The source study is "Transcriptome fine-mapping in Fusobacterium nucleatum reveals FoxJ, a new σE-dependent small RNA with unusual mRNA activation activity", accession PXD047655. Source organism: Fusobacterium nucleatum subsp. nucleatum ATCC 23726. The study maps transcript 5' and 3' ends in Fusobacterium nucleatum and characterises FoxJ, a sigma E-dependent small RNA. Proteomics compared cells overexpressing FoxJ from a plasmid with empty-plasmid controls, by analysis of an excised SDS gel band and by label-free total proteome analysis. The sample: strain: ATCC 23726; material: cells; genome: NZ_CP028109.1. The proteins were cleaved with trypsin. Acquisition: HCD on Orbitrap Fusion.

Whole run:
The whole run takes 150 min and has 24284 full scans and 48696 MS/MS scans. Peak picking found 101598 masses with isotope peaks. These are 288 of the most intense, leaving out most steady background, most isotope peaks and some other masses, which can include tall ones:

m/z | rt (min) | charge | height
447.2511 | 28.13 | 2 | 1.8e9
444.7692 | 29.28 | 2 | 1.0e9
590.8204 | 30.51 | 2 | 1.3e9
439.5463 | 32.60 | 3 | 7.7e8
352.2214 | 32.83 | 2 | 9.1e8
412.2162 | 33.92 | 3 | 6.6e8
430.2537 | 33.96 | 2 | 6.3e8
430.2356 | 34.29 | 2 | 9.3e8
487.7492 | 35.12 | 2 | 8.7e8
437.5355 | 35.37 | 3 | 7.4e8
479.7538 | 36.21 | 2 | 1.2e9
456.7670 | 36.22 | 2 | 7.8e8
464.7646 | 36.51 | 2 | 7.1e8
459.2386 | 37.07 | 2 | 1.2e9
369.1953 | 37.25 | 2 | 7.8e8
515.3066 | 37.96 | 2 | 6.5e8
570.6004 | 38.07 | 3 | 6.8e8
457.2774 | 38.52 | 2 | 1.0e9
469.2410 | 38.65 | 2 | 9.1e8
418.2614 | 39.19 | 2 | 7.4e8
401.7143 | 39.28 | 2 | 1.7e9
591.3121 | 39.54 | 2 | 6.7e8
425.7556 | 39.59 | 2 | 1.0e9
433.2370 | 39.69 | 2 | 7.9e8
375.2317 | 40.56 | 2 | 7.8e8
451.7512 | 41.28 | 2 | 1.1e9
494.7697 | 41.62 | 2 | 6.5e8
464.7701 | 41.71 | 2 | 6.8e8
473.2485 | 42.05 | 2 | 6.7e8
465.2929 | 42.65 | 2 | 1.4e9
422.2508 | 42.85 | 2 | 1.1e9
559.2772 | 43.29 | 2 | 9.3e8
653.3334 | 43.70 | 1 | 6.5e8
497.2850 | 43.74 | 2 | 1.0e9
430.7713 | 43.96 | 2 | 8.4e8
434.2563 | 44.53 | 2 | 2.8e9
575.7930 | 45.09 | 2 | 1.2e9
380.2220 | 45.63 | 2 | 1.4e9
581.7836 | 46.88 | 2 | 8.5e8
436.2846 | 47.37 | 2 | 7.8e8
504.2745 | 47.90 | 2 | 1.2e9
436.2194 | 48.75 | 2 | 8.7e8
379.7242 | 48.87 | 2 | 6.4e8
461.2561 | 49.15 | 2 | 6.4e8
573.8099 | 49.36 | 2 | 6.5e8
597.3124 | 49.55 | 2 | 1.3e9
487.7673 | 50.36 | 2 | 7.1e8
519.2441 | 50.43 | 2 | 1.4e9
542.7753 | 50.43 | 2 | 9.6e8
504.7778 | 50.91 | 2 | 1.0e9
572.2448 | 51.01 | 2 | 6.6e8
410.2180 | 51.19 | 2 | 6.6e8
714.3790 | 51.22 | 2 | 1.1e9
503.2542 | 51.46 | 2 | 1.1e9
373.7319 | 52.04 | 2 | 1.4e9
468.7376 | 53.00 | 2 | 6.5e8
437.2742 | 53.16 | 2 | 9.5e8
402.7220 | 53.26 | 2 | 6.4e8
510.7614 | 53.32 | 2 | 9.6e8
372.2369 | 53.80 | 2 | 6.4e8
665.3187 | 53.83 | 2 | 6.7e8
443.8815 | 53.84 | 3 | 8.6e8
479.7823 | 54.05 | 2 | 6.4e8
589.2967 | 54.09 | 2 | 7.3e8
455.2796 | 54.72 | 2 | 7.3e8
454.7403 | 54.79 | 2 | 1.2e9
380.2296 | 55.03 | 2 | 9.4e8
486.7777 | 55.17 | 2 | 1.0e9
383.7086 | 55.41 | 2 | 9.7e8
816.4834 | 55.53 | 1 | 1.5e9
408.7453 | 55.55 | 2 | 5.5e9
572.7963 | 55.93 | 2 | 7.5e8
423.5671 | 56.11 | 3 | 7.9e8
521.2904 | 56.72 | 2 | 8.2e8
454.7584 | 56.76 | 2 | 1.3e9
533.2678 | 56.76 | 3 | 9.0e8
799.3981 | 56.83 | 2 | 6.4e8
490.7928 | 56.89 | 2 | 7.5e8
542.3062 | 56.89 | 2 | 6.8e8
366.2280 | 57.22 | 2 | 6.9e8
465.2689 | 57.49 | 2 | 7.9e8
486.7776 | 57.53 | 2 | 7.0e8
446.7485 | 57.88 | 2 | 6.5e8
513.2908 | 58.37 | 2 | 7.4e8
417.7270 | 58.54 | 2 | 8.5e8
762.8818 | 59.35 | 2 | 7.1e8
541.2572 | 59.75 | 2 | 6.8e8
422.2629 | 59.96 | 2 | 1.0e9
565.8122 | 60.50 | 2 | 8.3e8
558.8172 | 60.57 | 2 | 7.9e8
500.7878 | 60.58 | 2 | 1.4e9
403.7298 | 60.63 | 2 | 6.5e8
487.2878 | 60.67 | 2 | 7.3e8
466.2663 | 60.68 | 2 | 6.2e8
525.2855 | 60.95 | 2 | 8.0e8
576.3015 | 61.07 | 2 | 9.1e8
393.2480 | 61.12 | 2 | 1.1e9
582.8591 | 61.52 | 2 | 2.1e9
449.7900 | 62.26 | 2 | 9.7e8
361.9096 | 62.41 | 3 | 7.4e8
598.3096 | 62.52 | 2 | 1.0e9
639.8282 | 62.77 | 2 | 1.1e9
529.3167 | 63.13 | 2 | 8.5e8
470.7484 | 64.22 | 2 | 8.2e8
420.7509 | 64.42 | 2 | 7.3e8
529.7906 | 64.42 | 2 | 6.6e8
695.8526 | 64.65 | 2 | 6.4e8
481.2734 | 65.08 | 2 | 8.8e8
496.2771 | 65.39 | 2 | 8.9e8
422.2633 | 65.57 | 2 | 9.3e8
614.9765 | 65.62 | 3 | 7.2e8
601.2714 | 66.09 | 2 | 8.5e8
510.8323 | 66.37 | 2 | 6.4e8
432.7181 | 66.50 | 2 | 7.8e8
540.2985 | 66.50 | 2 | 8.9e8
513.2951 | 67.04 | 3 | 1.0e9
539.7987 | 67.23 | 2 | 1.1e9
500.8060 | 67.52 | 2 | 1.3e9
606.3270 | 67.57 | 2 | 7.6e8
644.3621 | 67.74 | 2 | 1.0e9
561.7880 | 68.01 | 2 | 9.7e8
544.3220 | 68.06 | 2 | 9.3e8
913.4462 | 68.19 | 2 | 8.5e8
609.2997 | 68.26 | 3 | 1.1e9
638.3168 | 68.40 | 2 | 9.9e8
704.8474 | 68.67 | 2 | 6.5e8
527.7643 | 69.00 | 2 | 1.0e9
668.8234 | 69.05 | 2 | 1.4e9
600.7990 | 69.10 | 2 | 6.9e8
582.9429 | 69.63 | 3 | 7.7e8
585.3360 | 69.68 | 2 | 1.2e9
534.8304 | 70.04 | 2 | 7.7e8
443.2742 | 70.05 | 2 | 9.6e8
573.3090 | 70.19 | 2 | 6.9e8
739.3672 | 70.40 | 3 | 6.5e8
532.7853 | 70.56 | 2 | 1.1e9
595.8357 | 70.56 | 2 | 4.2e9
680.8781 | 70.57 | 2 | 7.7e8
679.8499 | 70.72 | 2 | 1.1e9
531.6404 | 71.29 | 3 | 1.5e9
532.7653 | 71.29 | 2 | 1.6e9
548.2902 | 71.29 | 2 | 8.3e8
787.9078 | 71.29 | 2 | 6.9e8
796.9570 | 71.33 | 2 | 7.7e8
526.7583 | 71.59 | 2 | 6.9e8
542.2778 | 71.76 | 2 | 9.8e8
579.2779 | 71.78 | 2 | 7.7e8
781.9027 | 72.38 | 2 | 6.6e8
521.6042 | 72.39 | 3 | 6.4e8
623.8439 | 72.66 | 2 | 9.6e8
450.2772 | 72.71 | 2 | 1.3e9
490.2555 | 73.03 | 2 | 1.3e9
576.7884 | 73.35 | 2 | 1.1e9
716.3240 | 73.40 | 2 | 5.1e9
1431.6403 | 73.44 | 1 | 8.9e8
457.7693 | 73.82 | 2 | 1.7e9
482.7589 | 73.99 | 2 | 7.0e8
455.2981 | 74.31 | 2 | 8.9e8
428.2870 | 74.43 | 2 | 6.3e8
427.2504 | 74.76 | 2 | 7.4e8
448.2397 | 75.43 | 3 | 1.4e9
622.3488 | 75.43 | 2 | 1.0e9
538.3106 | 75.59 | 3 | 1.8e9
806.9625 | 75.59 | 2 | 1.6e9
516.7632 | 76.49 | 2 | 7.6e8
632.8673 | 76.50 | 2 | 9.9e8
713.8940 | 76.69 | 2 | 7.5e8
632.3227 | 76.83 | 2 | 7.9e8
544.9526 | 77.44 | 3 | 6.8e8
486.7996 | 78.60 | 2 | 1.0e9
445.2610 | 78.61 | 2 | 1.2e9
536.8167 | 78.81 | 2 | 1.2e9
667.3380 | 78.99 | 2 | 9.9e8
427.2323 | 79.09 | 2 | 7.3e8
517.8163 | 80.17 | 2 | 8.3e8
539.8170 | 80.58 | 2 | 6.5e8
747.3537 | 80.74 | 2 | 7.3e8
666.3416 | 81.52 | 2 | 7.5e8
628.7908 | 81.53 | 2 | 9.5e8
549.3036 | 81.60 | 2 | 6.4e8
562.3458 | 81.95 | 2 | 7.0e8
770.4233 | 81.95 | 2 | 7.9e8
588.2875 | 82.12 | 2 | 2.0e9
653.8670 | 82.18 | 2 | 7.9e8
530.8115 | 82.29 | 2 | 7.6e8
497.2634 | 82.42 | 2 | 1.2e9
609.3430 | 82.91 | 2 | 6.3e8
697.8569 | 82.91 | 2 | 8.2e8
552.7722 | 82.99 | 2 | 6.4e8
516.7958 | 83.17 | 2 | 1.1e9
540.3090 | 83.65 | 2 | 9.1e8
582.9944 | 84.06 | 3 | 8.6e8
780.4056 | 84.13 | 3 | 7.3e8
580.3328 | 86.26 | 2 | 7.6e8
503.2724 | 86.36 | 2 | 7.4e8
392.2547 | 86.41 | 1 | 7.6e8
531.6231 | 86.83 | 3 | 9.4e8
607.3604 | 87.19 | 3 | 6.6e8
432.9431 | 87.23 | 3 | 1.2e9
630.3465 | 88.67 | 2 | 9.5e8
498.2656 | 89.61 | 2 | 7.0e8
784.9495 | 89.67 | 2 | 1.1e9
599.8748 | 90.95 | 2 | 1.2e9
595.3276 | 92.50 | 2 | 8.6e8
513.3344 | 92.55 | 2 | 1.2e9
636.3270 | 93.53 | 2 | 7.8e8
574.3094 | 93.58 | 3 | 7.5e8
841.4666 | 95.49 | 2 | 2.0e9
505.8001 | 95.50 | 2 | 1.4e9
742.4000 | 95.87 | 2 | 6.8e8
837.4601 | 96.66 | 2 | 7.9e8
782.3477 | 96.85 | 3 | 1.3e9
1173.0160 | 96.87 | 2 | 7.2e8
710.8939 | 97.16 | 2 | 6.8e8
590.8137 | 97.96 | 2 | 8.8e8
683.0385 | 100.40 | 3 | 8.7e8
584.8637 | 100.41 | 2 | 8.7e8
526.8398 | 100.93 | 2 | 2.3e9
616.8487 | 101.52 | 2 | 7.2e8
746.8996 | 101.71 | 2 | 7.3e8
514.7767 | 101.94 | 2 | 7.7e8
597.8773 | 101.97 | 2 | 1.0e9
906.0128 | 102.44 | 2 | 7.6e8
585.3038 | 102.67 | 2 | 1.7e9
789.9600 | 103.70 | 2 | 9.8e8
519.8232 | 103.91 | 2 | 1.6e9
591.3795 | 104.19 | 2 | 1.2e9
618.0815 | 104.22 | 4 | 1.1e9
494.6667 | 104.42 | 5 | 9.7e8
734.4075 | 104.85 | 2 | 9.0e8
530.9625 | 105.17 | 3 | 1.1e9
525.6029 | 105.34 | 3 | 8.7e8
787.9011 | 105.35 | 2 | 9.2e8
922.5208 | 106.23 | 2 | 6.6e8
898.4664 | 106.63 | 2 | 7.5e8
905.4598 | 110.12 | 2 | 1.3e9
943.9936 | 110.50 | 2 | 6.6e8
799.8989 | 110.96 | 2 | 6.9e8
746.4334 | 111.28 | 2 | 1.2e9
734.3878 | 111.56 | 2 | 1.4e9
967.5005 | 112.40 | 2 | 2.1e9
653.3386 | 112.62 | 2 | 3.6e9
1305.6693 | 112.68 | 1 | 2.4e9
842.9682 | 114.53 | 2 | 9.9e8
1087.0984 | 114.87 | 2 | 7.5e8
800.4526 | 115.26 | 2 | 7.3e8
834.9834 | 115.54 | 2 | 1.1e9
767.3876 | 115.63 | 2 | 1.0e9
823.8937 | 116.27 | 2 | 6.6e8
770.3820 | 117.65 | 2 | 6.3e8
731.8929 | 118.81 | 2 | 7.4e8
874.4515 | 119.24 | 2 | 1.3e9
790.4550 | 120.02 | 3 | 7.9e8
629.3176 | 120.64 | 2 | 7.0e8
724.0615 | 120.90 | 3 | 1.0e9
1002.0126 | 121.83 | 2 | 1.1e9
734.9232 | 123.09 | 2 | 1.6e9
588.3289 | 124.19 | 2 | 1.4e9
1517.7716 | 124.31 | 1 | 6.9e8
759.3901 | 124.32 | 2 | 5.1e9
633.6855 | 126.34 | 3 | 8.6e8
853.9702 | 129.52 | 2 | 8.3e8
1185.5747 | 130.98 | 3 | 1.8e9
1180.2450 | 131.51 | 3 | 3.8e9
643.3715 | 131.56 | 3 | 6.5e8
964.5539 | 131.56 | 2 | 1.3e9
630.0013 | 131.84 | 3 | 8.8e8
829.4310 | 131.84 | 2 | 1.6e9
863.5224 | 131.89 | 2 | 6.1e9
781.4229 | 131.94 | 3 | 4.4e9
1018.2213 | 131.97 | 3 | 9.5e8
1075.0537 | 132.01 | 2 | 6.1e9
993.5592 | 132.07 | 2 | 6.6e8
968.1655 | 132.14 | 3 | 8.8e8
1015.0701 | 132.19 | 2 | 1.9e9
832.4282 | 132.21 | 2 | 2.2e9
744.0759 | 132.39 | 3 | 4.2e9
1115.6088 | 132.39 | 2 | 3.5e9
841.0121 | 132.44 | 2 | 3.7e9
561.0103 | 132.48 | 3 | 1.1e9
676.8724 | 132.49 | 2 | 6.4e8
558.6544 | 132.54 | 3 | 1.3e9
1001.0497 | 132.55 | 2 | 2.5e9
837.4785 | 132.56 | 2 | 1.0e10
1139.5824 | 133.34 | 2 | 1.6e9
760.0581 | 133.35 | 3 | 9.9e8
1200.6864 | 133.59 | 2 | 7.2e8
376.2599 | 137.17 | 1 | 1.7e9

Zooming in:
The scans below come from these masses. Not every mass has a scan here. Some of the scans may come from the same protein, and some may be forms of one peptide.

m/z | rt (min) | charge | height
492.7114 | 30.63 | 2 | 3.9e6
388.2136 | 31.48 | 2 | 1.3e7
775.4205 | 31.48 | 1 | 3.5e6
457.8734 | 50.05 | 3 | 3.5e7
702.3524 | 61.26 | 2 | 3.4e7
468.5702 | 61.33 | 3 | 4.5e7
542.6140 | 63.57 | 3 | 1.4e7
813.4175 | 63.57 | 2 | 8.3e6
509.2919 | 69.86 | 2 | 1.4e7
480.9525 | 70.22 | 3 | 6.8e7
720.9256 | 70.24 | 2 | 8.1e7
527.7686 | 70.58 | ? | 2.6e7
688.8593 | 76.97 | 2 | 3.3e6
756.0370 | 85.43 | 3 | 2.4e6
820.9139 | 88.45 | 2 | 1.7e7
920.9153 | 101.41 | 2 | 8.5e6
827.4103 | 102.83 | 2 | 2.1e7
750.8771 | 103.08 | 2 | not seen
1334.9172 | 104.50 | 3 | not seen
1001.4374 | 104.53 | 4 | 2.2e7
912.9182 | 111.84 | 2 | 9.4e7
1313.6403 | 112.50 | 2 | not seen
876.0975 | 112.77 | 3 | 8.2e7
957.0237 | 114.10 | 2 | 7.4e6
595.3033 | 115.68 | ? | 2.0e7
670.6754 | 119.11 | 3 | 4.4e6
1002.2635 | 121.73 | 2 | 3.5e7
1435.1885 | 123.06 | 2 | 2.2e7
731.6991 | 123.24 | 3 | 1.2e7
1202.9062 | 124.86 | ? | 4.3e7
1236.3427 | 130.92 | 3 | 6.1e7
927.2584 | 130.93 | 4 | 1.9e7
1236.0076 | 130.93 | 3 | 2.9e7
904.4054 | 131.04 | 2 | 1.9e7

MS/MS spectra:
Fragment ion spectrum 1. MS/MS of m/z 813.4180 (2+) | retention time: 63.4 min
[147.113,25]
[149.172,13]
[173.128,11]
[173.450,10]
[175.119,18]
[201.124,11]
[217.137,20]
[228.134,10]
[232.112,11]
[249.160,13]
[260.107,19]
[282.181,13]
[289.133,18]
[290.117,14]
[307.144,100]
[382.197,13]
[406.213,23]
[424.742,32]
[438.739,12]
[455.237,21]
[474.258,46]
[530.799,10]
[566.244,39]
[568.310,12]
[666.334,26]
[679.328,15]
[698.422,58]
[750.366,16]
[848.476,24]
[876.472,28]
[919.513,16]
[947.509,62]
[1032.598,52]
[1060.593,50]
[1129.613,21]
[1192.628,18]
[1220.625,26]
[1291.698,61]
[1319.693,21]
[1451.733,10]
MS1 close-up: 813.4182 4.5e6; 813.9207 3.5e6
Matched peaks:
mz,ion
147.113,y1
307.144,y2
406.213,y3
566.244,y4
679.328,y5
750.366,y6
455.237,b4
666.334,b6
382.197,b7++
876.472,b8
438.739,b8++
947.509,b9
474.258,b9++
1060.593,b10
530.799,b10++
1220.625,b11
1319.693,b12
289.133,y2-H2O
290.117,y2-NH3
848.476,a8
919.513,a9
1032.598,a10
1192.628,a11
1291.698,a12
232.112,internal C[Carbamidomethyl]V-CO
260.107,internal C[Carbamidomethyl]V
282.181,internal PIA
Sequences that fit:
  SPNRPNPIAIC[Carbamidomethyl]VC[Carbamidomethyl]K, almost certain, 99%
Source protein: Methyltransferase, YaeB family (virR, D5RDS0)

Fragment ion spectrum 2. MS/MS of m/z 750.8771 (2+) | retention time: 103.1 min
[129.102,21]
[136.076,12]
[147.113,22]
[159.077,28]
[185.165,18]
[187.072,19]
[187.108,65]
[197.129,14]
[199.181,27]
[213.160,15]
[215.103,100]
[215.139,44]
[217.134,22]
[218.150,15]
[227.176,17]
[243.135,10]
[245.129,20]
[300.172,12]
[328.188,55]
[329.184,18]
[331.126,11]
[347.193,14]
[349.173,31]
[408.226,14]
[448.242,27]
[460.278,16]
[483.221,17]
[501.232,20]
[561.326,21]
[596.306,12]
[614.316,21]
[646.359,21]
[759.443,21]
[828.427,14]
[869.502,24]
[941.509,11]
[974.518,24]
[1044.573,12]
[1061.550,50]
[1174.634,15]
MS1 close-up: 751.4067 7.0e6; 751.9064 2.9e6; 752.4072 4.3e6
Matched peaks:
mz,ion
147.113,y1
408.226,y3
828.427,y7
941.509,y8
187.072,b2
129.102,y1-H2O
159.077,a2
136.076,Y immonium
Sequences that fit:
  DAEPFLTYGVFNK, highly likely, 90%
Source protein: Uncharacterized protein (HMPREF0397_1025, D5RCU0)

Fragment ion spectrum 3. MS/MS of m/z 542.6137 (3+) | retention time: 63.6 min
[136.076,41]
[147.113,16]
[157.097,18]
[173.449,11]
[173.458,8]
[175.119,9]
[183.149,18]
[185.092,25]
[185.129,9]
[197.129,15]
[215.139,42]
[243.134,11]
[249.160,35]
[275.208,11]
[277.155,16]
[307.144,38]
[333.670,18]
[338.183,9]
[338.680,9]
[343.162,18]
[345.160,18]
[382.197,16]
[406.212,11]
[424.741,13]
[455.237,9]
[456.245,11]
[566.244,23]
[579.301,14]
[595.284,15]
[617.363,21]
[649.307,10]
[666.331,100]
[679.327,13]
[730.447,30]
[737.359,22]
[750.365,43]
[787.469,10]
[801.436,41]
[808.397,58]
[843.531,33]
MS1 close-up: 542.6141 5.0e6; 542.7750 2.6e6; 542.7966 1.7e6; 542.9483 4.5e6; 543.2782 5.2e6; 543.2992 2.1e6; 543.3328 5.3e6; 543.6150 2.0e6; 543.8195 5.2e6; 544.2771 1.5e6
The same neutral mass as scan 1, in a different charge state and at about the same time. The peaks in common include scan 1's b6, b7++, y1, y2, y3, y4, y5 and y6.
Matched peaks:
mz,ion
147.113,y1
307.144,y2
406.212,y3
566.244,y4
679.327,y5
750.365,y6
185.092,b2
455.237,b4
666.331,b6
333.670,b6++
382.197,b7++
649.307,b6-NH3
157.097,a2
345.160,internal AIC[Carbamidomethyl]
579.301,internal PNRPN
Sequences that fit:
  SPNRPNPIAIC[Carbamidomethyl]VC[Carbamidomethyl]K, almost certain, 99%
Source protein: Methyltransferase, YaeB family (virR, D5RDS0)

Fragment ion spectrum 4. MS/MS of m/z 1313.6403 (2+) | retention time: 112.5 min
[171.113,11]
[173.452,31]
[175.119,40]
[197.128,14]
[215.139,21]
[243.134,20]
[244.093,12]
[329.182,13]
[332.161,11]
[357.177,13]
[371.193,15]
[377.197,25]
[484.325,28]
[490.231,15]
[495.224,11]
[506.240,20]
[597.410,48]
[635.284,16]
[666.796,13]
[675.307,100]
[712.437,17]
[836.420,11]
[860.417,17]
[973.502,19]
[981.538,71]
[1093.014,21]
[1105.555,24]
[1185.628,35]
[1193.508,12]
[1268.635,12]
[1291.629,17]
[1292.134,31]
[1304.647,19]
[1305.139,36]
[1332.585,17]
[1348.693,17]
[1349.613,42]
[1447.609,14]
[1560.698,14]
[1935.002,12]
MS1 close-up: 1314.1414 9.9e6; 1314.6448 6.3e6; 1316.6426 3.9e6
Matched peaks:
mz,ion
175.119,y1
377.197,y3
506.240,y4
635.284,y5
1349.613,y11
675.307,y11++
1093.014,y18++
171.113,b2
1332.585,y11-NH3
666.796,y11-NH3++
1447.609,y12-NH3
1560.698,y13-NH3
1304.647,p-H2O++
1305.139,p-NH3++
332.161,internal PFS
495.224,internal PFSY
Sequences that fit:
  VAIGTPFSYILDNC[Carbamidomethyl]GINREEMAR, highly likely, 90%
Source protein: Ion-translocating oxidoreductase complex subunit C (rnfC, D5RF80)

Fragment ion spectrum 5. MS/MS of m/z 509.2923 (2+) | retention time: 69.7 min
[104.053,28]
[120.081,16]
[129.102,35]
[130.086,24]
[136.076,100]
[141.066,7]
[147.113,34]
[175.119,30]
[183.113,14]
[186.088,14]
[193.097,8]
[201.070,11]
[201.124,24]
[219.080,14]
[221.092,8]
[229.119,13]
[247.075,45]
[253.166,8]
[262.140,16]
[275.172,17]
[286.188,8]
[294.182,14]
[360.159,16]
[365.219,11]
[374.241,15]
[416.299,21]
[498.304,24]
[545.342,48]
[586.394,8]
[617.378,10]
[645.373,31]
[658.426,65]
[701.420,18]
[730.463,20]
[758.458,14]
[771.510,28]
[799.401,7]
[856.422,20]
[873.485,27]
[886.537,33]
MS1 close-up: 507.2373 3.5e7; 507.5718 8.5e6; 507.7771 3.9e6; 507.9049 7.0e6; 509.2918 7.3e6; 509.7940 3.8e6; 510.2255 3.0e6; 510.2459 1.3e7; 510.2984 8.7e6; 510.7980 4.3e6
Matched peaks:
mz,ion
175.119,y1
416.299,y3
545.342,y4
658.426,y5
771.510,y6
886.537,y7
247.075,b2
360.159,b3
286.188,y2-NH3
219.080,a2
104.053,M immonium
Sequences that fit:
  MDILEIKR, almost certain, 99%
Source protein: Peptide chain release factor 2 (prfB, A0AAX3MCE1)

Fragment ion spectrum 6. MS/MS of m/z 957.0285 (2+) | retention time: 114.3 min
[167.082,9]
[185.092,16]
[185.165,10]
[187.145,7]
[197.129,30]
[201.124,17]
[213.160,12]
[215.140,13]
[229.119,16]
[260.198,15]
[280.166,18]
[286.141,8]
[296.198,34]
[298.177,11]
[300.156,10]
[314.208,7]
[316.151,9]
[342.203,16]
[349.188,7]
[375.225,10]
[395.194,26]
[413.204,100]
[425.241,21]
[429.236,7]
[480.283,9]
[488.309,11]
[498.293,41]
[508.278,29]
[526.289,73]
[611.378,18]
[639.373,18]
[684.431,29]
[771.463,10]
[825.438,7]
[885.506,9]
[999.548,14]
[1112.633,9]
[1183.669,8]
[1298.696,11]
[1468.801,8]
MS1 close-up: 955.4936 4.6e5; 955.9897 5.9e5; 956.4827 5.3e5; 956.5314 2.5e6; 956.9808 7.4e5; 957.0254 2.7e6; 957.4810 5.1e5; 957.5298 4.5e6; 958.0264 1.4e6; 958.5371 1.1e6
Matched peaks:
mz,ion
260.198,y2
375.225,y3
488.309,y4
684.431,y6
771.463,y7
885.506,y8
999.548,y9
1112.633,y10
1183.669,y11
1298.696,y12
1468.801,y14
215.140,b2
314.208,b3
197.129,b2-H2O
296.198,b3-H2O
187.145,a2
286.141,internal GLD
300.156,internal LDA
342.203,internal LDI
425.241,internal PVLD
Sequences that fit:
  ITVMGLDALNNSPVLDIK, almost certain, 99%
Source protein: Methyltransferase, YaeB family (virR, D5RDS0)

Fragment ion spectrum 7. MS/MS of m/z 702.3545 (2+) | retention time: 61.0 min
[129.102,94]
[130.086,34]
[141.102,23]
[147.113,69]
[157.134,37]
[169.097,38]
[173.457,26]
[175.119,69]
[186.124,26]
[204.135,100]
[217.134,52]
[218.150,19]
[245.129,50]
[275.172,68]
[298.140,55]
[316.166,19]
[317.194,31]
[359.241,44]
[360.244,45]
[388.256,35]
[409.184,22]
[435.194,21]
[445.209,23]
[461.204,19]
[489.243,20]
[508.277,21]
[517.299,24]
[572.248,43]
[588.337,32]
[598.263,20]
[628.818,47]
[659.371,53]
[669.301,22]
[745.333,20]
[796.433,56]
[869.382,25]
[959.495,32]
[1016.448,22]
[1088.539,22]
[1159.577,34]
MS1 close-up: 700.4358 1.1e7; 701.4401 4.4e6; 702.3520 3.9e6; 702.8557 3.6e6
Matched peaks:
mz,ion
147.113,y1
204.135,y2
275.172,y3
388.256,y4
517.299,y5
588.337,y6
659.371,y7
796.433,y8
959.495,y9
1088.539,y10
1159.577,y11
628.818,y12++
245.129,b2
316.166,b3
445.209,b4
745.333,b6
1016.448,b9
129.102,y1-H2O
130.086,y1-NH3
186.124,y2-H2O
217.134,a2
141.102,internal PA-CO
169.097,internal PA
298.140,internal PAE
409.184,internal HAAE
461.204,internal PAEY
598.263,internal PAEYH
669.301,internal PAEYHA
Sequences that fit:
  FPAEYHAAELAGK, highly likely, 90%
Source protein: Trigger factor (tig, Q8R5Z2)

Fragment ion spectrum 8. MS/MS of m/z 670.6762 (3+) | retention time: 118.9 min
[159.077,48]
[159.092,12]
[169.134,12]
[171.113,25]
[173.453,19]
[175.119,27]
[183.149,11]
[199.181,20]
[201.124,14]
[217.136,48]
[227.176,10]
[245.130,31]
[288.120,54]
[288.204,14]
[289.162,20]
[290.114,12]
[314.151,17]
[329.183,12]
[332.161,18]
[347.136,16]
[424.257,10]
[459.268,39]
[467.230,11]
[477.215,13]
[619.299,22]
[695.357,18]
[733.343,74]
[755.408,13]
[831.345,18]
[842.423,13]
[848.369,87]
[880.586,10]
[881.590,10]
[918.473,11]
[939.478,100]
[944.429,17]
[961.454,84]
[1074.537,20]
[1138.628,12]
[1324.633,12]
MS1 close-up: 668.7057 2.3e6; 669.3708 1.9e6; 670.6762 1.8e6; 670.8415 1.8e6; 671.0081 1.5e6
Relative to scan 4, the neutral mass is about 616.26 Da lighter. Shared peaks include that scan's b2 and y1. Moved by the same mass: scan 4's y11 to 733.343 (y6 here).
Matched peaks:
mz,ion
175.119,y1
289.162,y2
459.268,y4
619.299,y5
733.343,y6
848.369,y7
961.454,y8
1074.537,y9
1324.633,y11
171.113,b2
831.345,y7-NH3
944.429,y8-NH3
424.257,b5-H2O
755.408,b8-H2O
918.473,b9-H2O
159.077,internal GT
199.181,internal IL-CO
217.136,internal PF-CO
227.176,internal IL
245.130,internal PF
314.151,internal PFS-H2O
332.161,internal PFS
Sequences that fit:
  VAIGTPFSYILDNC[Carbamidomethyl]GINR, almost certain, 99%
Source protein: Ion-translocating oxidoreductase complex subunit C (rnfC, D5RF80)

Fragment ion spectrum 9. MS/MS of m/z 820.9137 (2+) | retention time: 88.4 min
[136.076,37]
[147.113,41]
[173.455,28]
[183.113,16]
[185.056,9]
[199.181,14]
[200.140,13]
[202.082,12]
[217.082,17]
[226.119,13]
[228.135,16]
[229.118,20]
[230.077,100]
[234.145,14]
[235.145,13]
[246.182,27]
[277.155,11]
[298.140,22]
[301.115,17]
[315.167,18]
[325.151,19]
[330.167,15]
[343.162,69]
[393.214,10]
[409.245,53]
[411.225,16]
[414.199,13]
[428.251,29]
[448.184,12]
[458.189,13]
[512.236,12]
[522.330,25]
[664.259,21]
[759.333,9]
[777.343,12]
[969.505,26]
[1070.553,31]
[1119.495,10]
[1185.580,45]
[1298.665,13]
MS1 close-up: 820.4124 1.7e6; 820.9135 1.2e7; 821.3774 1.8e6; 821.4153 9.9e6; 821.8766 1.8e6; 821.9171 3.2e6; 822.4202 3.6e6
Matched peaks:
mz,ion
147.113,y1
234.145,y2
969.505,y8
1185.580,y10
1298.665,y11
230.077,b2
343.162,b3
325.151,b3-H2O
202.082,a2
315.167,a3
217.082,internal SE
229.118,internal DI
330.167,internal ISE
448.184,internal SC[Carbamidomethyl]LS
136.076,Y immonium
Sequences that fit:
  NDIISEYVLSC[Carbamidomethyl]LSK, highly likely, 90%
Source protein: Lyase (HMPREF3221_00717, A0A133P567)

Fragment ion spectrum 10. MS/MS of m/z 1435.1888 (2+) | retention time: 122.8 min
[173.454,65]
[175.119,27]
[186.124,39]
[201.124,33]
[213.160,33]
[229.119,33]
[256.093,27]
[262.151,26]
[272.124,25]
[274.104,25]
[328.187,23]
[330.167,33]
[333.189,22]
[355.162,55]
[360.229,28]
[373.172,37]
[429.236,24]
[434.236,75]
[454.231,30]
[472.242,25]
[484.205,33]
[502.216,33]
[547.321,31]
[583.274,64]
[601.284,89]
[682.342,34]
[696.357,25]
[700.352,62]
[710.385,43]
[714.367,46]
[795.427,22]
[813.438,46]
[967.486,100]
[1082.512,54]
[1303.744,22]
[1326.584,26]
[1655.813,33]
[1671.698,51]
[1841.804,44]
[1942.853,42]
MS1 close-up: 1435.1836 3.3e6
Matched peaks: none made
Sequences that fit: unidentified
A peptide near this m/z would explain some peaks: VGDTVEVLITGLSEEEDDQEYITASR, charge 2, m/z 1434.69; its peaks: y1 175.119, y2 262.151, b3 272.124, y3 333.189, b4 373.172, y4 434.236, b5 472.242, y5 547.321, b6 601.284, b7 700.352, y6 710.385, b8 813.438, y8 967.486, y9 1082.512, y11 1326.584, y14 1671.698, y16 1841.804, y17 1942.853

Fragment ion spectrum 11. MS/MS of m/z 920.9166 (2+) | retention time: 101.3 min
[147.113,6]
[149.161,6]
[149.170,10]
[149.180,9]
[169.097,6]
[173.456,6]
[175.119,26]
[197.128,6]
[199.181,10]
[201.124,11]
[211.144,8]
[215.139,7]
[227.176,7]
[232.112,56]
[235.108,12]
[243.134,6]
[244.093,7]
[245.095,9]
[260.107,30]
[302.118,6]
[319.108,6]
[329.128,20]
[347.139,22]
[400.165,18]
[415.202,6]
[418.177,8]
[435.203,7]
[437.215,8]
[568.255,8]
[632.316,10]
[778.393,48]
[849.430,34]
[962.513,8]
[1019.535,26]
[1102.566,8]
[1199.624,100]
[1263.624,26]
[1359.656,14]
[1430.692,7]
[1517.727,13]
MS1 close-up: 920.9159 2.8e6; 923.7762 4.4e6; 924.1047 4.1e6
Matched peaks:
mz,ion
175.119,y1
437.215,y3
568.255,y4
778.393,y6
849.430,y7
962.513,y8
1019.535,y9
1263.624,y11
632.316,y11++
260.107,b2
347.139,b3
418.177,b4
1102.566,y10-CH4SO
1199.624,y11-CH4SO
1359.656,y12-CH4SO
1430.692,y13-CH4SO
1517.727,y14-CH4SO
329.128,b3-H2O
400.165,b4-H2O
232.112,a2
169.097,internal AP
211.144,internal PL
245.095,internal PM[Oxidation]
302.118,internal PM[Oxidation]G
319.108,internal SAC[Carbamidomethyl]
415.202,internal PM[Oxidation]GL
Sequences that fit:
  C[Carbamidomethyl]VSAC[Carbamidomethyl]PM[Oxidation]GLAPLMFDR, almost certain, 99%
Source protein: Ion-translocating oxidoreductase complex subunit C (rnfC, D5RF80)

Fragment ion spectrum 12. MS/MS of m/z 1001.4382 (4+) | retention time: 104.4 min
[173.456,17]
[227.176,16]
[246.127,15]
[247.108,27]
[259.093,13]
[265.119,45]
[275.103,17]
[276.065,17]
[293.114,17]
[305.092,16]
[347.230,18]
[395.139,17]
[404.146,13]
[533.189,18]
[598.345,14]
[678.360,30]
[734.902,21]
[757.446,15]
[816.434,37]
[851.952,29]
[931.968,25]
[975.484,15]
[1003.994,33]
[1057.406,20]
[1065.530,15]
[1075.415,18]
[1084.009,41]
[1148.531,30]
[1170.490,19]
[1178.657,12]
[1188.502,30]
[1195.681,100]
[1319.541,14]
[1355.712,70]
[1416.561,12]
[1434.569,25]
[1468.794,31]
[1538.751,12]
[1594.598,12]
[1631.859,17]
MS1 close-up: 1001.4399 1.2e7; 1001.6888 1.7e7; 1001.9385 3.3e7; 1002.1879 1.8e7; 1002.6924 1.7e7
Matched peaks:
mz,ion
347.230,y3
757.446,y7
1195.681,y11
598.345,y11++
1355.712,y12
678.360,y12++
1468.794,y13
734.902,y13++
1631.859,y14
816.434,y14++
851.952,y15++
931.968,y16++
975.484,y17++
1003.994,y18++
1084.009,y19++
1148.531,y20++
293.114,b2
1075.415,b9
1188.502,b10
1319.541,b11
1434.569,b12
1594.598,b13
1178.657,y11-NH3
275.103,b2-H2O
404.146,b3-H2O
533.189,b4-H2O
1057.406,b9-H2O
1170.490,b10-H2O
1416.561,b12-H2O
265.119,a2
259.093,internal EE
276.065,internal DC[Carbamidomethyl]
305.092,internal C[Carbamidomethyl]GS
395.139,internal C[Carbamidomethyl]AY
Sequences that fit:
  EYEEMAAHNLMDC[Carbamidomethyl]IEC[Carbamidomethyl]GSC[Carbamidomethyl]AYIC[Carbamidomethyl]PANRPLAESIK, almost certain, 99%
Source protein: Ion-translocating oxidoreductase complex subunit C (rnfC, D5RF80)

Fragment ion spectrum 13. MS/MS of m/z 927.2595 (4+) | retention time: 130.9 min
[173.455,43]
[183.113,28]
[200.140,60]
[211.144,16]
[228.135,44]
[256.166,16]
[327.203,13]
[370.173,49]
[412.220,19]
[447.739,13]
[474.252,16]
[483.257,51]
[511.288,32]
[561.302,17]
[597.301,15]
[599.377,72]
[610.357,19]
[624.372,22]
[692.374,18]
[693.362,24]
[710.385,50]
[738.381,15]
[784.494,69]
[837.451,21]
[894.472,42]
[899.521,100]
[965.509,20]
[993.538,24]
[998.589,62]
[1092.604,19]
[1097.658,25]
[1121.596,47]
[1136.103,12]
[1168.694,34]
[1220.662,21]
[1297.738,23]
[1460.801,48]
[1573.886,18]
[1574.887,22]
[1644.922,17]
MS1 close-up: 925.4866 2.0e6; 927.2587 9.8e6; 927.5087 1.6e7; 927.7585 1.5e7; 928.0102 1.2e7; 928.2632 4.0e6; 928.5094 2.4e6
Matched peaks:
mz,ion
599.377,y5
784.494,y7
899.521,y8
998.589,y9
1097.658,y10
1168.694,y11
1297.738,y12
1460.801,y13
1573.886,y14
1644.922,y15
228.135,b2
412.220,b4
597.301,b6
710.385,b7
894.472,b9
965.509,b10
1121.596,b12
1220.662,b13
1136.103,y22-NH3++
692.374,b7-H2O
693.362,b7-NH3
200.140,a2
211.144,internal LP
256.166,internal VGV
327.203,internal VVQ
370.173,internal PSGQ
483.257,internal PSGQL
511.288,internal PSAVGV
1574.887,y14 13C
Sequences that fit:
  QVPSGQLPSAVGVVVQNTGTAAAIYEAVVN[Deamidated]GKPLIEK, almost certain, 98%
Source protein: Ion-translocating oxidoreductase complex subunit C (rnfC, D5RF80)

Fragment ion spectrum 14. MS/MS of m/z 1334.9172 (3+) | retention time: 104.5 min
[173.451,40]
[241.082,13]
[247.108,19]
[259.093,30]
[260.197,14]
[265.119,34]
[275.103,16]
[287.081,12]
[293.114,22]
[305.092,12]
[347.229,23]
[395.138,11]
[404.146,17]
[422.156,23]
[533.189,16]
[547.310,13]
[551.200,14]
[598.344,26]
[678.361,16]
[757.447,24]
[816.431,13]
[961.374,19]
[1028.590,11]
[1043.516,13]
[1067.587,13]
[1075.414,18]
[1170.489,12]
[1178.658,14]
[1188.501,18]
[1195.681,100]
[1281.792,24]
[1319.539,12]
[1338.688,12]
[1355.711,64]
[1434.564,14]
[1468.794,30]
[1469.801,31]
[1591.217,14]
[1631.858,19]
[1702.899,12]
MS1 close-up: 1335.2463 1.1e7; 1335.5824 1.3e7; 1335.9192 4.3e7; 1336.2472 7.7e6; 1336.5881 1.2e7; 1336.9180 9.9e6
The same neutral mass as scan 12, at another charge and at about the same time. Recurring here: scan 12's y7, y11, y11++, y12, y12++, y13, y14 and y14++.
Matched peaks:
mz,ion
260.197,y2
347.229,y3
547.310,y5
757.447,y7
1195.681,y11
598.344,y11++
1355.711,y12
678.361,y12++
1468.794,y13
1631.858,y14
816.431,y14++
1702.899,y15
293.114,b2
422.156,b3
551.200,b4
961.374,b8
1075.414,b9
1188.501,b10
1319.539,b11
1434.564,b12
1178.658,y11-NH3
1338.688,y12-NH3
275.103,b2-H2O
404.146,b3-H2O
533.189,b4-H2O
1170.489,b10-H2O
265.119,a2
241.082,internal EE-H2O
259.093,internal EE
287.081,internal C[Carbamidomethyl]GS-H2O
305.092,internal C[Carbamidomethyl]GS
395.138,internal C[Carbamidomethyl]AY
1469.801,y13 13C
Sequences that fit:
  EYEEMAAHNLMDC[Carbamidomethyl]IEC[Carbamidomethyl]GSC[Carbamidomethyl]AYIC[Carbamidomethyl]PANRPLAESIK, almost certain, 99%
Source protein: Ion-translocating oxidoreductase complex subunit C (rnfC, D5RF80)

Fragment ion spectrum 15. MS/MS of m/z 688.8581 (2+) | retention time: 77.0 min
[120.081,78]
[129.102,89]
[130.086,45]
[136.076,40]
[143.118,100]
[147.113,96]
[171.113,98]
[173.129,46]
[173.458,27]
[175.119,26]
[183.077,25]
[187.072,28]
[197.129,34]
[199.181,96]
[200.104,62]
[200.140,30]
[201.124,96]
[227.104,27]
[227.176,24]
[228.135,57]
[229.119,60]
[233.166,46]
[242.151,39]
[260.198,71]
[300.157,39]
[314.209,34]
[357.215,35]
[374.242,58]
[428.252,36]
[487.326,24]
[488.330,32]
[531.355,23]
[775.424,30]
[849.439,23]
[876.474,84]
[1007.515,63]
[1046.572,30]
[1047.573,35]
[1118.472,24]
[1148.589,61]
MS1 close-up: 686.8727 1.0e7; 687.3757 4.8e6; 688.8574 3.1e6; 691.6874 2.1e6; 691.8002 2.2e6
Matched peaks:
mz,ion
147.113,y1
260.198,y2
531.355,y5
775.424,y7
876.474,y8
1007.515,y9
171.113,b2
242.151,b3
129.102,y1-H2O
130.086,y1-NH3
143.118,a2
314.209,internal TVI
Sequences that fit:
  GLAQMTEDATVIK, almost certain, 99%
Source protein: Ion-translocating oxidoreductase complex subunit C (rnfC, D5RF80)

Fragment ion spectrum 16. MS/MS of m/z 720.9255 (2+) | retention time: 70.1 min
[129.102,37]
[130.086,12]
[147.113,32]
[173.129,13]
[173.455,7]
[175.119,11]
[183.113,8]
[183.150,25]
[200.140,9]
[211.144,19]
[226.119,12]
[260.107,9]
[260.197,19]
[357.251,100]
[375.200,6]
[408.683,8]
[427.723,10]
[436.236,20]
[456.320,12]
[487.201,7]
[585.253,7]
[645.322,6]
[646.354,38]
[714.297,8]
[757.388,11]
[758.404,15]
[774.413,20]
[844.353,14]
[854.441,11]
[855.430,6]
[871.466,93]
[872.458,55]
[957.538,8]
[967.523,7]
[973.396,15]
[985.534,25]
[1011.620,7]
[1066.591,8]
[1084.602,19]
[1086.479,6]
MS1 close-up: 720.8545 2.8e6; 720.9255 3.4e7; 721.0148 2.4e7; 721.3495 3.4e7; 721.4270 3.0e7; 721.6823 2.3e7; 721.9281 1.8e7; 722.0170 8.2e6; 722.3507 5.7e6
Matched peaks:
mz,ion
147.113,y1
260.197,y2
357.251,y3
456.320,y4
1011.620,y10
200.140,b2
645.322,b7
758.404,b8
872.458,b9
985.534,b10
1084.602,b11
129.102,y1-H2O
130.086,y1-NH3
183.113,b2-NH3
854.441,b9-H2O
855.430,b9-NH3
427.723,b9-H2O++
967.523,b10-H2O
1066.591,b11-H2O
957.538,a10
183.150,internal PL-CO
211.144,internal PL
Sequences that fit:
  KATEGTGINIVPLK, almost certain, 99%
Source protein: Ion-translocating oxidoreductase complex subunit C (rnfC, D5RF80)

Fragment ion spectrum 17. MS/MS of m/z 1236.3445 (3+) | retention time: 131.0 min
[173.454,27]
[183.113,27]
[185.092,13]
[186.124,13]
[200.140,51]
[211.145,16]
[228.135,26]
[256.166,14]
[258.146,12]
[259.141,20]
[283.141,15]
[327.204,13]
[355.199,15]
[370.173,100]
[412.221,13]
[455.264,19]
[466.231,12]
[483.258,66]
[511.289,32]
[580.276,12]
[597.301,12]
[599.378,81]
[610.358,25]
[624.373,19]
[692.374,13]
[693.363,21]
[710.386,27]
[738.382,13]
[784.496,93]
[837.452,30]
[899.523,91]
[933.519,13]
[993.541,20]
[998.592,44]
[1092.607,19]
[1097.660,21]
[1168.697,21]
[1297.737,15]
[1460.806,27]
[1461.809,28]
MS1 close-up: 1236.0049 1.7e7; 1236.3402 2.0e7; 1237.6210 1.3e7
Matched peaks:
mz,ion
599.378,y5
784.496,y7
899.523,y8
998.592,y9
1097.660,y10
1168.697,y11
1297.737,y12
1460.806,y13
228.135,b2
412.221,b4
597.301,b6
710.386,b7
258.146,y2-H2O
580.276,b6-NH3
692.374,b7-H2O
693.363,b7-NH3
200.140,a2
185.092,internal PS
186.124,internal GK
211.145,internal LP
256.166,internal VGV
327.204,internal VVQ
355.199,internal PSAV
370.173,internal PSGQ
483.258,internal PSGQL
511.289,internal PSAVGV
1461.809,y13 13C
Sequences that fit:
  QVPSGQLPSAVGVVVQNTGTAAAIYEAVVN[Deamidated]GKPLIEK selected as M+1, highly likely, 90%
Source protein: Ion-translocating oxidoreductase complex subunit C (rnfC, D5RF80)

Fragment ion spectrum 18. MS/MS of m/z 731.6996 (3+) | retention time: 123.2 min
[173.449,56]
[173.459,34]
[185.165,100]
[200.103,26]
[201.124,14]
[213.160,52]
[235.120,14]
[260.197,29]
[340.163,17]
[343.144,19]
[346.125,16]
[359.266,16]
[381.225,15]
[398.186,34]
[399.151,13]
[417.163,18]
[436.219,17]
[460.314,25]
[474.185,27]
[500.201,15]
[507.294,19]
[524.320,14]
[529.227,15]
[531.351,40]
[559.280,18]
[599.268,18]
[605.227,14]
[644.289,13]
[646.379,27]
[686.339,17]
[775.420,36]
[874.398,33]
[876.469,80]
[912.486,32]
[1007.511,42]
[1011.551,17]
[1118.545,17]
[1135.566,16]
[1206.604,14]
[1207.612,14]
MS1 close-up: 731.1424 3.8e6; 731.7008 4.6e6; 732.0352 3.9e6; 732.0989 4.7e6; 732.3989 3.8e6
Against scan 15, this peptide measures about 816.38 Da heavier. Shared peaks include scan 15's y2, y5, y7, y8 and y9.
Matched peaks:
mz,ion
260.197,y2
359.266,y3
460.314,y4
531.351,y5
646.379,y6
775.420,y7
876.469,y8
1007.511,y9
1135.566,y10
1206.604,y11
213.160,b2
686.339,b7
874.398,b9
1118.545,y10-NH3
559.280,y10-H2O++
185.165,a2
200.103,internal AQ
201.124,internal TV
343.144,internal MGGP
346.125,internal TED
417.163,internal GPMM
1207.612,y11 13C
Sequences that fit:
  LVMGGPMMGLAQMTEDATVIK, almost certain, 99%
Source protein: Ion-translocating oxidoreductase complex subunit C (rnfC, D5RF80)

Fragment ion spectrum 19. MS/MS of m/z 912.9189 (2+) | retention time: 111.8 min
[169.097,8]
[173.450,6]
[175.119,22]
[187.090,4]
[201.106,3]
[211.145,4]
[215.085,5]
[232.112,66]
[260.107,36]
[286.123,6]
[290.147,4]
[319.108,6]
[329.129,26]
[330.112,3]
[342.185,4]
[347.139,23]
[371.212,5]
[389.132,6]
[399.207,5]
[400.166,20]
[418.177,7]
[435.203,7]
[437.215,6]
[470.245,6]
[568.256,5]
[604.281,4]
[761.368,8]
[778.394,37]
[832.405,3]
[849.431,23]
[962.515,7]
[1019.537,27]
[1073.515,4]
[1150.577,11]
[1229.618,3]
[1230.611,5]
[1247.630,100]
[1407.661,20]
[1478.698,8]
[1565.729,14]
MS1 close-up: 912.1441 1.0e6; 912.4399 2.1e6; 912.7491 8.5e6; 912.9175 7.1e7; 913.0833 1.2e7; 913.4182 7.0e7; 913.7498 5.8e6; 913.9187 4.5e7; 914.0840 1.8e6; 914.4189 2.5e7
Against scan 11, this peptide measures about 16.00 Da lighter. The peaks in common include scan 11's b4, y1, y3, y4, y6, y7, y8 and y9. Moved by the same mass: scan 11's y11 to 1247.630.
Matched peaks:
mz,ion
175.119,y1
290.147,y2
437.215,y3
568.256,y4
778.394,y6
849.431,y7
962.515,y8
1019.537,y9
1150.577,y10
1247.630,y11
1407.661,y12
1478.698,y13
1565.729,y14
260.107,b2
347.139,b3
418.177,b4
761.368,y6-NH3
832.405,y7-NH3
1229.618,y11-H2O
1230.611,y11-NH3
329.129,b3-H2O
400.166,b4-H2O
232.112,a2
169.097,internal AP
211.145,internal PL
286.123,internal PMG
319.108,internal SAC[Carbamidomethyl]
342.185,internal PLM
389.132,internal C[Carbamidomethyl]PM
399.207,internal PMGL
470.245,internal PMGLA
604.281,internal PLMFD
Sequences that fit:
  C[Carbamidomethyl]VSAC[Carbamidomethyl]PMGLAPLMFDR, almost certain, 99%
Source protein: Ion-translocating oxidoreductase complex subunit C (rnfC, D5RF80)

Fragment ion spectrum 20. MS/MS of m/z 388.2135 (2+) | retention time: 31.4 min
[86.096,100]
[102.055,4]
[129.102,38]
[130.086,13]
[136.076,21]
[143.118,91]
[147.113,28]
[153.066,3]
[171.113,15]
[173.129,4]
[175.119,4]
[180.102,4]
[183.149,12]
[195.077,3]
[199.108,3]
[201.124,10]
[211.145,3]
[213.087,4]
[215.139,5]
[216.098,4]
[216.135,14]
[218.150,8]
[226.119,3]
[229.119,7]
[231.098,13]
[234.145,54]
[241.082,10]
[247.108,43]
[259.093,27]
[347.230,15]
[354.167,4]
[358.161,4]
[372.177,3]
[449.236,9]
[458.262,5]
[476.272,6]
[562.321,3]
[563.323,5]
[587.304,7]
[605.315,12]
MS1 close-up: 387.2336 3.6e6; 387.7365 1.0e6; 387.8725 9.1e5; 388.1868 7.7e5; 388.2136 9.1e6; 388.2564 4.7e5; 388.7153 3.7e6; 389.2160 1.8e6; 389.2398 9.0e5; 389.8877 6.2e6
Matched peaks:
mz,ion
147.113,y1
234.145,y2
347.230,y3
476.272,y4
605.315,y5
171.113,b2
129.102,y1-H2O
130.086,y1-NH3
216.135,y2-H2O
458.262,y4-H2O
587.304,y5-H2O
143.118,a2
173.129,internal LS-CO
201.124,internal LS
231.098,internal EE-CO
241.082,internal EE-H2O
259.093,internal EE
354.167,internal LEE-H2O
372.177,internal LEE
86.096,L/I immonium
102.055,E immonium
Sequences that fit:
  GLEELSK, highly likely, 95%
Source protein: Anaerobic sulfite reductase subunit AsrA (asrA, A0A3P1VY99)

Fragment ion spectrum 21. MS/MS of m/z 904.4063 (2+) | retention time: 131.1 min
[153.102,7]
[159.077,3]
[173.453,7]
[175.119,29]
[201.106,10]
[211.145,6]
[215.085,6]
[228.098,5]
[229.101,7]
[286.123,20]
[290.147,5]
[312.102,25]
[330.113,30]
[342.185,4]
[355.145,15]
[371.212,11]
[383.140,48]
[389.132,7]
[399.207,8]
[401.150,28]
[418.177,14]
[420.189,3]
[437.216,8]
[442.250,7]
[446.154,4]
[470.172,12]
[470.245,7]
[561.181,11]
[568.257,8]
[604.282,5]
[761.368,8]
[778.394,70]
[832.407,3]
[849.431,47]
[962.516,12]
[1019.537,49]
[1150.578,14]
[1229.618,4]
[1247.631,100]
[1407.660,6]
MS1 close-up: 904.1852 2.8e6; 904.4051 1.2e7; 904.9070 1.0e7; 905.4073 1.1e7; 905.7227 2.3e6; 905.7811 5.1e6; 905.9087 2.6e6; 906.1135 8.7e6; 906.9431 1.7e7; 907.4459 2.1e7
Against scan 19, this peptide measures about 17.03 Da lighter. Recurring here: scan 19's y4, y6, y7, y8, y9, y10, y11 and y12. Shifted by that mass: scan 19's b3 to 330.113, b4 to 401.150.
Matched peaks:
mz,ion
175.119,y1
290.147,y2
437.216,y3
568.257,y4
778.394,y6
849.431,y7
962.516,y8
1019.537,y9
1150.578,y10
1247.631,y11
1407.660,y12
330.113,b3
401.150,b4
561.181,b5
420.189,y3-NH3
761.368,y6-NH3
832.407,y7-NH3
1229.618,y11-H2O
312.102,b3-H2O
383.140,b4-H2O
215.085,a2
159.077,internal SA
201.106,internal PM-CO
211.145,internal PL
229.101,internal PM
286.123,internal PMG
342.185,internal PLM
389.132,internal C[Carbamidomethyl]PM
399.207,internal PMGL
418.177,internal VSAC[Carbamidomethyl]
446.154,internal C[Carbamidomethyl]PMG
470.245,internal PMGLA
604.282,internal PLMFD
Sequences that fit:
  C[Pyro-carbamidomethyl]VSAC[Carbamidomethyl]PMGLAPLMFDR, more likely than not, 70%
Source protein: Ion-translocating oxidoreductase complex subunit C (rnfC, D5RF80), if the peptide is right

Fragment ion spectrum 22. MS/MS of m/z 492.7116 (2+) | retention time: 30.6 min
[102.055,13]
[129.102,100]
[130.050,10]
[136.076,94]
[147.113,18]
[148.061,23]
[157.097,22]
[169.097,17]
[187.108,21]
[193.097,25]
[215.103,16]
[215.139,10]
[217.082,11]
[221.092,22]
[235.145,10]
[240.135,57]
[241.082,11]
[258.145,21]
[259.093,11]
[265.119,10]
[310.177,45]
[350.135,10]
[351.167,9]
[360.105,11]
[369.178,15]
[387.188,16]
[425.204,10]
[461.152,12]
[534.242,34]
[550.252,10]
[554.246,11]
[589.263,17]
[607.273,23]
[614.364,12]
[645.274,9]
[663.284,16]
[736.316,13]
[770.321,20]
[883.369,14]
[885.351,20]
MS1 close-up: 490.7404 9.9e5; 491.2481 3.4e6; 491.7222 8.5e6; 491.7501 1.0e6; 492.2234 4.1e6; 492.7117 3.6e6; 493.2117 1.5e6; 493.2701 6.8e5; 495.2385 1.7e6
Matched peaks:
mz,ion
147.113,y1
310.177,y2
425.204,y3
554.246,y4
770.321,y6
885.351,y7
215.103,b2
129.102,y1-H2O
187.108,a2
360.105,internal DED
461.152,internal DTDE
102.055,E immonium
136.076,Y immonium
Sequences that fit:
  VDTDEDYK, almost certain, 99%
Source protein: Methyltransferase, YaeB family (virR, D5RDS0)

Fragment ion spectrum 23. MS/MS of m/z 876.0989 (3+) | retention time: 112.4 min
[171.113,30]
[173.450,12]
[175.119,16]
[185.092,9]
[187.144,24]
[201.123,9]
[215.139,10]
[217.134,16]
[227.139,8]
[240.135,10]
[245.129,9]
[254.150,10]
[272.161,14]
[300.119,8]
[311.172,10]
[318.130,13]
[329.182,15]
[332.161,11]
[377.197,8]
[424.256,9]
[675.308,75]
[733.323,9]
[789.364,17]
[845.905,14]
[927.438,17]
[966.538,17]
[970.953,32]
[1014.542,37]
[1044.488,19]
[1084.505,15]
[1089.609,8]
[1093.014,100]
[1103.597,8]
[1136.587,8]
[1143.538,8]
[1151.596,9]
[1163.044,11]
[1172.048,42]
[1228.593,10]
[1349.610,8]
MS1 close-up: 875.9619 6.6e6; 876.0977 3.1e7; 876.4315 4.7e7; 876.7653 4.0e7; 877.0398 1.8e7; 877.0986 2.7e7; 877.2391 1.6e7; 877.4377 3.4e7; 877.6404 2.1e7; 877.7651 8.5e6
Same neutral mass as scan 4, in a different charge state and at about the same time. Recurring here: scan 4's b2, y1, y3, y11, y11++ and y18++.
Matched peaks:
mz,ion
175.119,y1
377.197,y3
1349.610,y11
675.308,y11++
789.364,y13++
845.905,y14++
927.438,y15++
970.953,y16++
1044.488,y17++
1093.014,y18++
1143.538,y19++
1172.048,y20++
1228.593,y21++
171.113,b2
1084.505,y18-NH3++
1163.044,y20-H2O++
424.256,b5-H2O
217.134,internal PF-CO
245.129,internal PF
254.150,internal IGT-H2O
272.161,internal IGT
332.161,internal PFS
Sequences that fit:
  VAIGTPFSYILDNC[Carbamidomethyl]GINREEMAR, almost certain, 99%
Source protein: Ion-translocating oxidoreductase complex subunit C (rnfC, D5RF80)

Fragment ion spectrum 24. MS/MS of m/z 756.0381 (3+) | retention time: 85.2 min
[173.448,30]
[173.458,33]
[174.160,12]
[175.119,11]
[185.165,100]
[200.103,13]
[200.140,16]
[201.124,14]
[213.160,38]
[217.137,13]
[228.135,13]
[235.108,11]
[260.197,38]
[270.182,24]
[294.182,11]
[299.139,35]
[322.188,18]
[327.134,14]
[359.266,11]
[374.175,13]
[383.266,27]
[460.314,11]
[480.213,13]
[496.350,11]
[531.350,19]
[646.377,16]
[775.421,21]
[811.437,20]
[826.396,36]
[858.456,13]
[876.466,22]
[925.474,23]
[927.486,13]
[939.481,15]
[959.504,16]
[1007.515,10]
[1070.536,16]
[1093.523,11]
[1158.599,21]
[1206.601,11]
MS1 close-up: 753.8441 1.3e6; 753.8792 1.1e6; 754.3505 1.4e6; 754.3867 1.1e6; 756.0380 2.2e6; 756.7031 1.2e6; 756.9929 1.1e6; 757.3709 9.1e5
Matched peaks:
mz,ion
260.197,y2
359.266,y3
460.314,y4
531.350,y5
646.377,y6
775.421,y7
876.466,y8
1007.515,y9
1206.601,y11
270.182,b2
858.456,y8-H2O
826.396,b8-CH4SO
Sequences that fit:
  [Carbamidomethyl]-LVMGGPMM[Oxidation]GLAQMTEDATVIK, less likely, 25%
  [Carbamidomethyl]-LVMGGPM[Oxidation]MGLAQMTEDATVIK, less likely, 25%
  [Carbamidomethyl]-LVM[Oxidation]GGPMMGLAQMTEDATVIK, less likely, 20%
Positional isomers that this scan does not fully resolve.
Source protein: Ion-translocating oxidoreductase complex subunit C (rnfC, D5RF80), if the peptide is right

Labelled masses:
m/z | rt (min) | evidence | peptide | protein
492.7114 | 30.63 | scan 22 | VDTDEDYK | virR
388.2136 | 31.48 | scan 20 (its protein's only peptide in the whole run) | GLEELSK | asrA (rests on one peptide)
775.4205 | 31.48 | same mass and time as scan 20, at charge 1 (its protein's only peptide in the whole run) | GLEELSK | asrA (rests on one peptide)
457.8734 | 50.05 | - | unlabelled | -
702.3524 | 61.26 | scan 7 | FPAEYHAAELAGK | tig
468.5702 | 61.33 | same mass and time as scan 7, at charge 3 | FPAEYHAAELAGK | tig
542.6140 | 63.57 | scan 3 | SPNRPNPIAIC[Carbamidomethyl]VC[Carbamidomethyl]K | virR
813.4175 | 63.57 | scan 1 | SPNRPNPIAIC[Carbamidomethyl]VC[Carbamidomethyl]K | virR
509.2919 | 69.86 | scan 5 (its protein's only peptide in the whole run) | MDILEIKR | prfB (rests on one peptide)
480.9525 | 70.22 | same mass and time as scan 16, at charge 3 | KATEGTGINIVPLK | rnfC
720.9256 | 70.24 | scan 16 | KATEGTGINIVPLK | rnfC
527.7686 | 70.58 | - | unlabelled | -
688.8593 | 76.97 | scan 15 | GLAQMTEDATVIK | rnfC
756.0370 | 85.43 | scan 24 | [Carbamidomethyl]-LVMGGPMM[Oxidation]GLAQMTEDATVIK (only a guess) | rnfC, if the peptide is right
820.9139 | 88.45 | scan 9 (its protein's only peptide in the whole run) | NDIISEYVLSC[Carbamidomethyl]LSK | Lyase (A0A133P567) (rests on one peptide)
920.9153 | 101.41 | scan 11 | C[Carbamidomethyl]VSAC[Carbamidomethyl]PM[Oxidation]GLAPLMFDR | rnfC
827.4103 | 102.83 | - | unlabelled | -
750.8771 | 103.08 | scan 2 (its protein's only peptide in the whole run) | DAEPFLTYGVFNK | Uncharacterized protein (D5RCU0) (rests on one peptide)
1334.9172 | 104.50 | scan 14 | EYEEMAAHNLMDC[Carbamidomethyl]IEC[Carbamidomethyl]GSC[Carbamidomethyl]AYIC[Carbamidomethyl]PANRPLAESIK | rnfC
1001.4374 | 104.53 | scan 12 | EYEEMAAHNLMDC[Carbamidomethyl]IEC[Carbamidomethyl]GSC[Carbamidomethyl]AYIC[Carbamidomethyl]PANRPLAESIK | rnfC
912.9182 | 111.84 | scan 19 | C[Carbamidomethyl]VSAC[Carbamidomethyl]PMGLAPLMFDR | rnfC
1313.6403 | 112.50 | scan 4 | VAIGTPFSYILDNC[Carbamidomethyl]GINREEMAR | rnfC
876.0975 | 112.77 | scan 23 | VAIGTPFSYILDNC[Carbamidomethyl]GINREEMAR | rnfC
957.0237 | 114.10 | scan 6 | ITVMGLDALNNSPVLDIK | virR
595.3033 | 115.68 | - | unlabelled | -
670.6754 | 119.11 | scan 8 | VAIGTPFSYILDNC[Carbamidomethyl]GINR | rnfC
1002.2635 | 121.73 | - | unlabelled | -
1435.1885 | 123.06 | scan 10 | unlabelled | -
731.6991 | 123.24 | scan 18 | LVMGGPMMGLAQMTEDATVIK | rnfC
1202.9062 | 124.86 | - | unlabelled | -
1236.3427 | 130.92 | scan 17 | QVPSGQLPSAVGVVVQNTGTAAAIYEAVVN[Deamidated]GKPLIEK selected as M+1 | rnfC
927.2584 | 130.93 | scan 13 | QVPSGQLPSAVGVVVQNTGTAAAIYEAVVN[Deamidated]GKPLIEK | rnfC
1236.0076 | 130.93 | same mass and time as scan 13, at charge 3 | QVPSGQLPSAVGVVVQNTGTAAAIYEAVVN[Deamidated]GKPLIEK | rnfC
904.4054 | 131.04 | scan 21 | C[Pyro-carbamidomethyl]VSAC[Carbamidomethyl]PMGLAPLMFDR (uncertain) | rnfC, if the peptide is right

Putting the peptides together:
- Scans 1, 3, 6 and 22: 3 peptides of Methyltransferase, YaeB family (virR, D5RDS0). These scans cover residues 83-96, 105-122 and 128-135 of its 142 residues.
- Scans 4, 8, 11, 12, 13, 14, 15, 16, 17, 18, 19 and 23: 8 peptides of Ion-translocating oxidoreductase complex subunit C (rnfC, D5RF80). These scans cover residues 221-234, 253-289, 306-349, 376-391 and 397-430 of its 441 residues. Scans 21 and 24 may belong here too.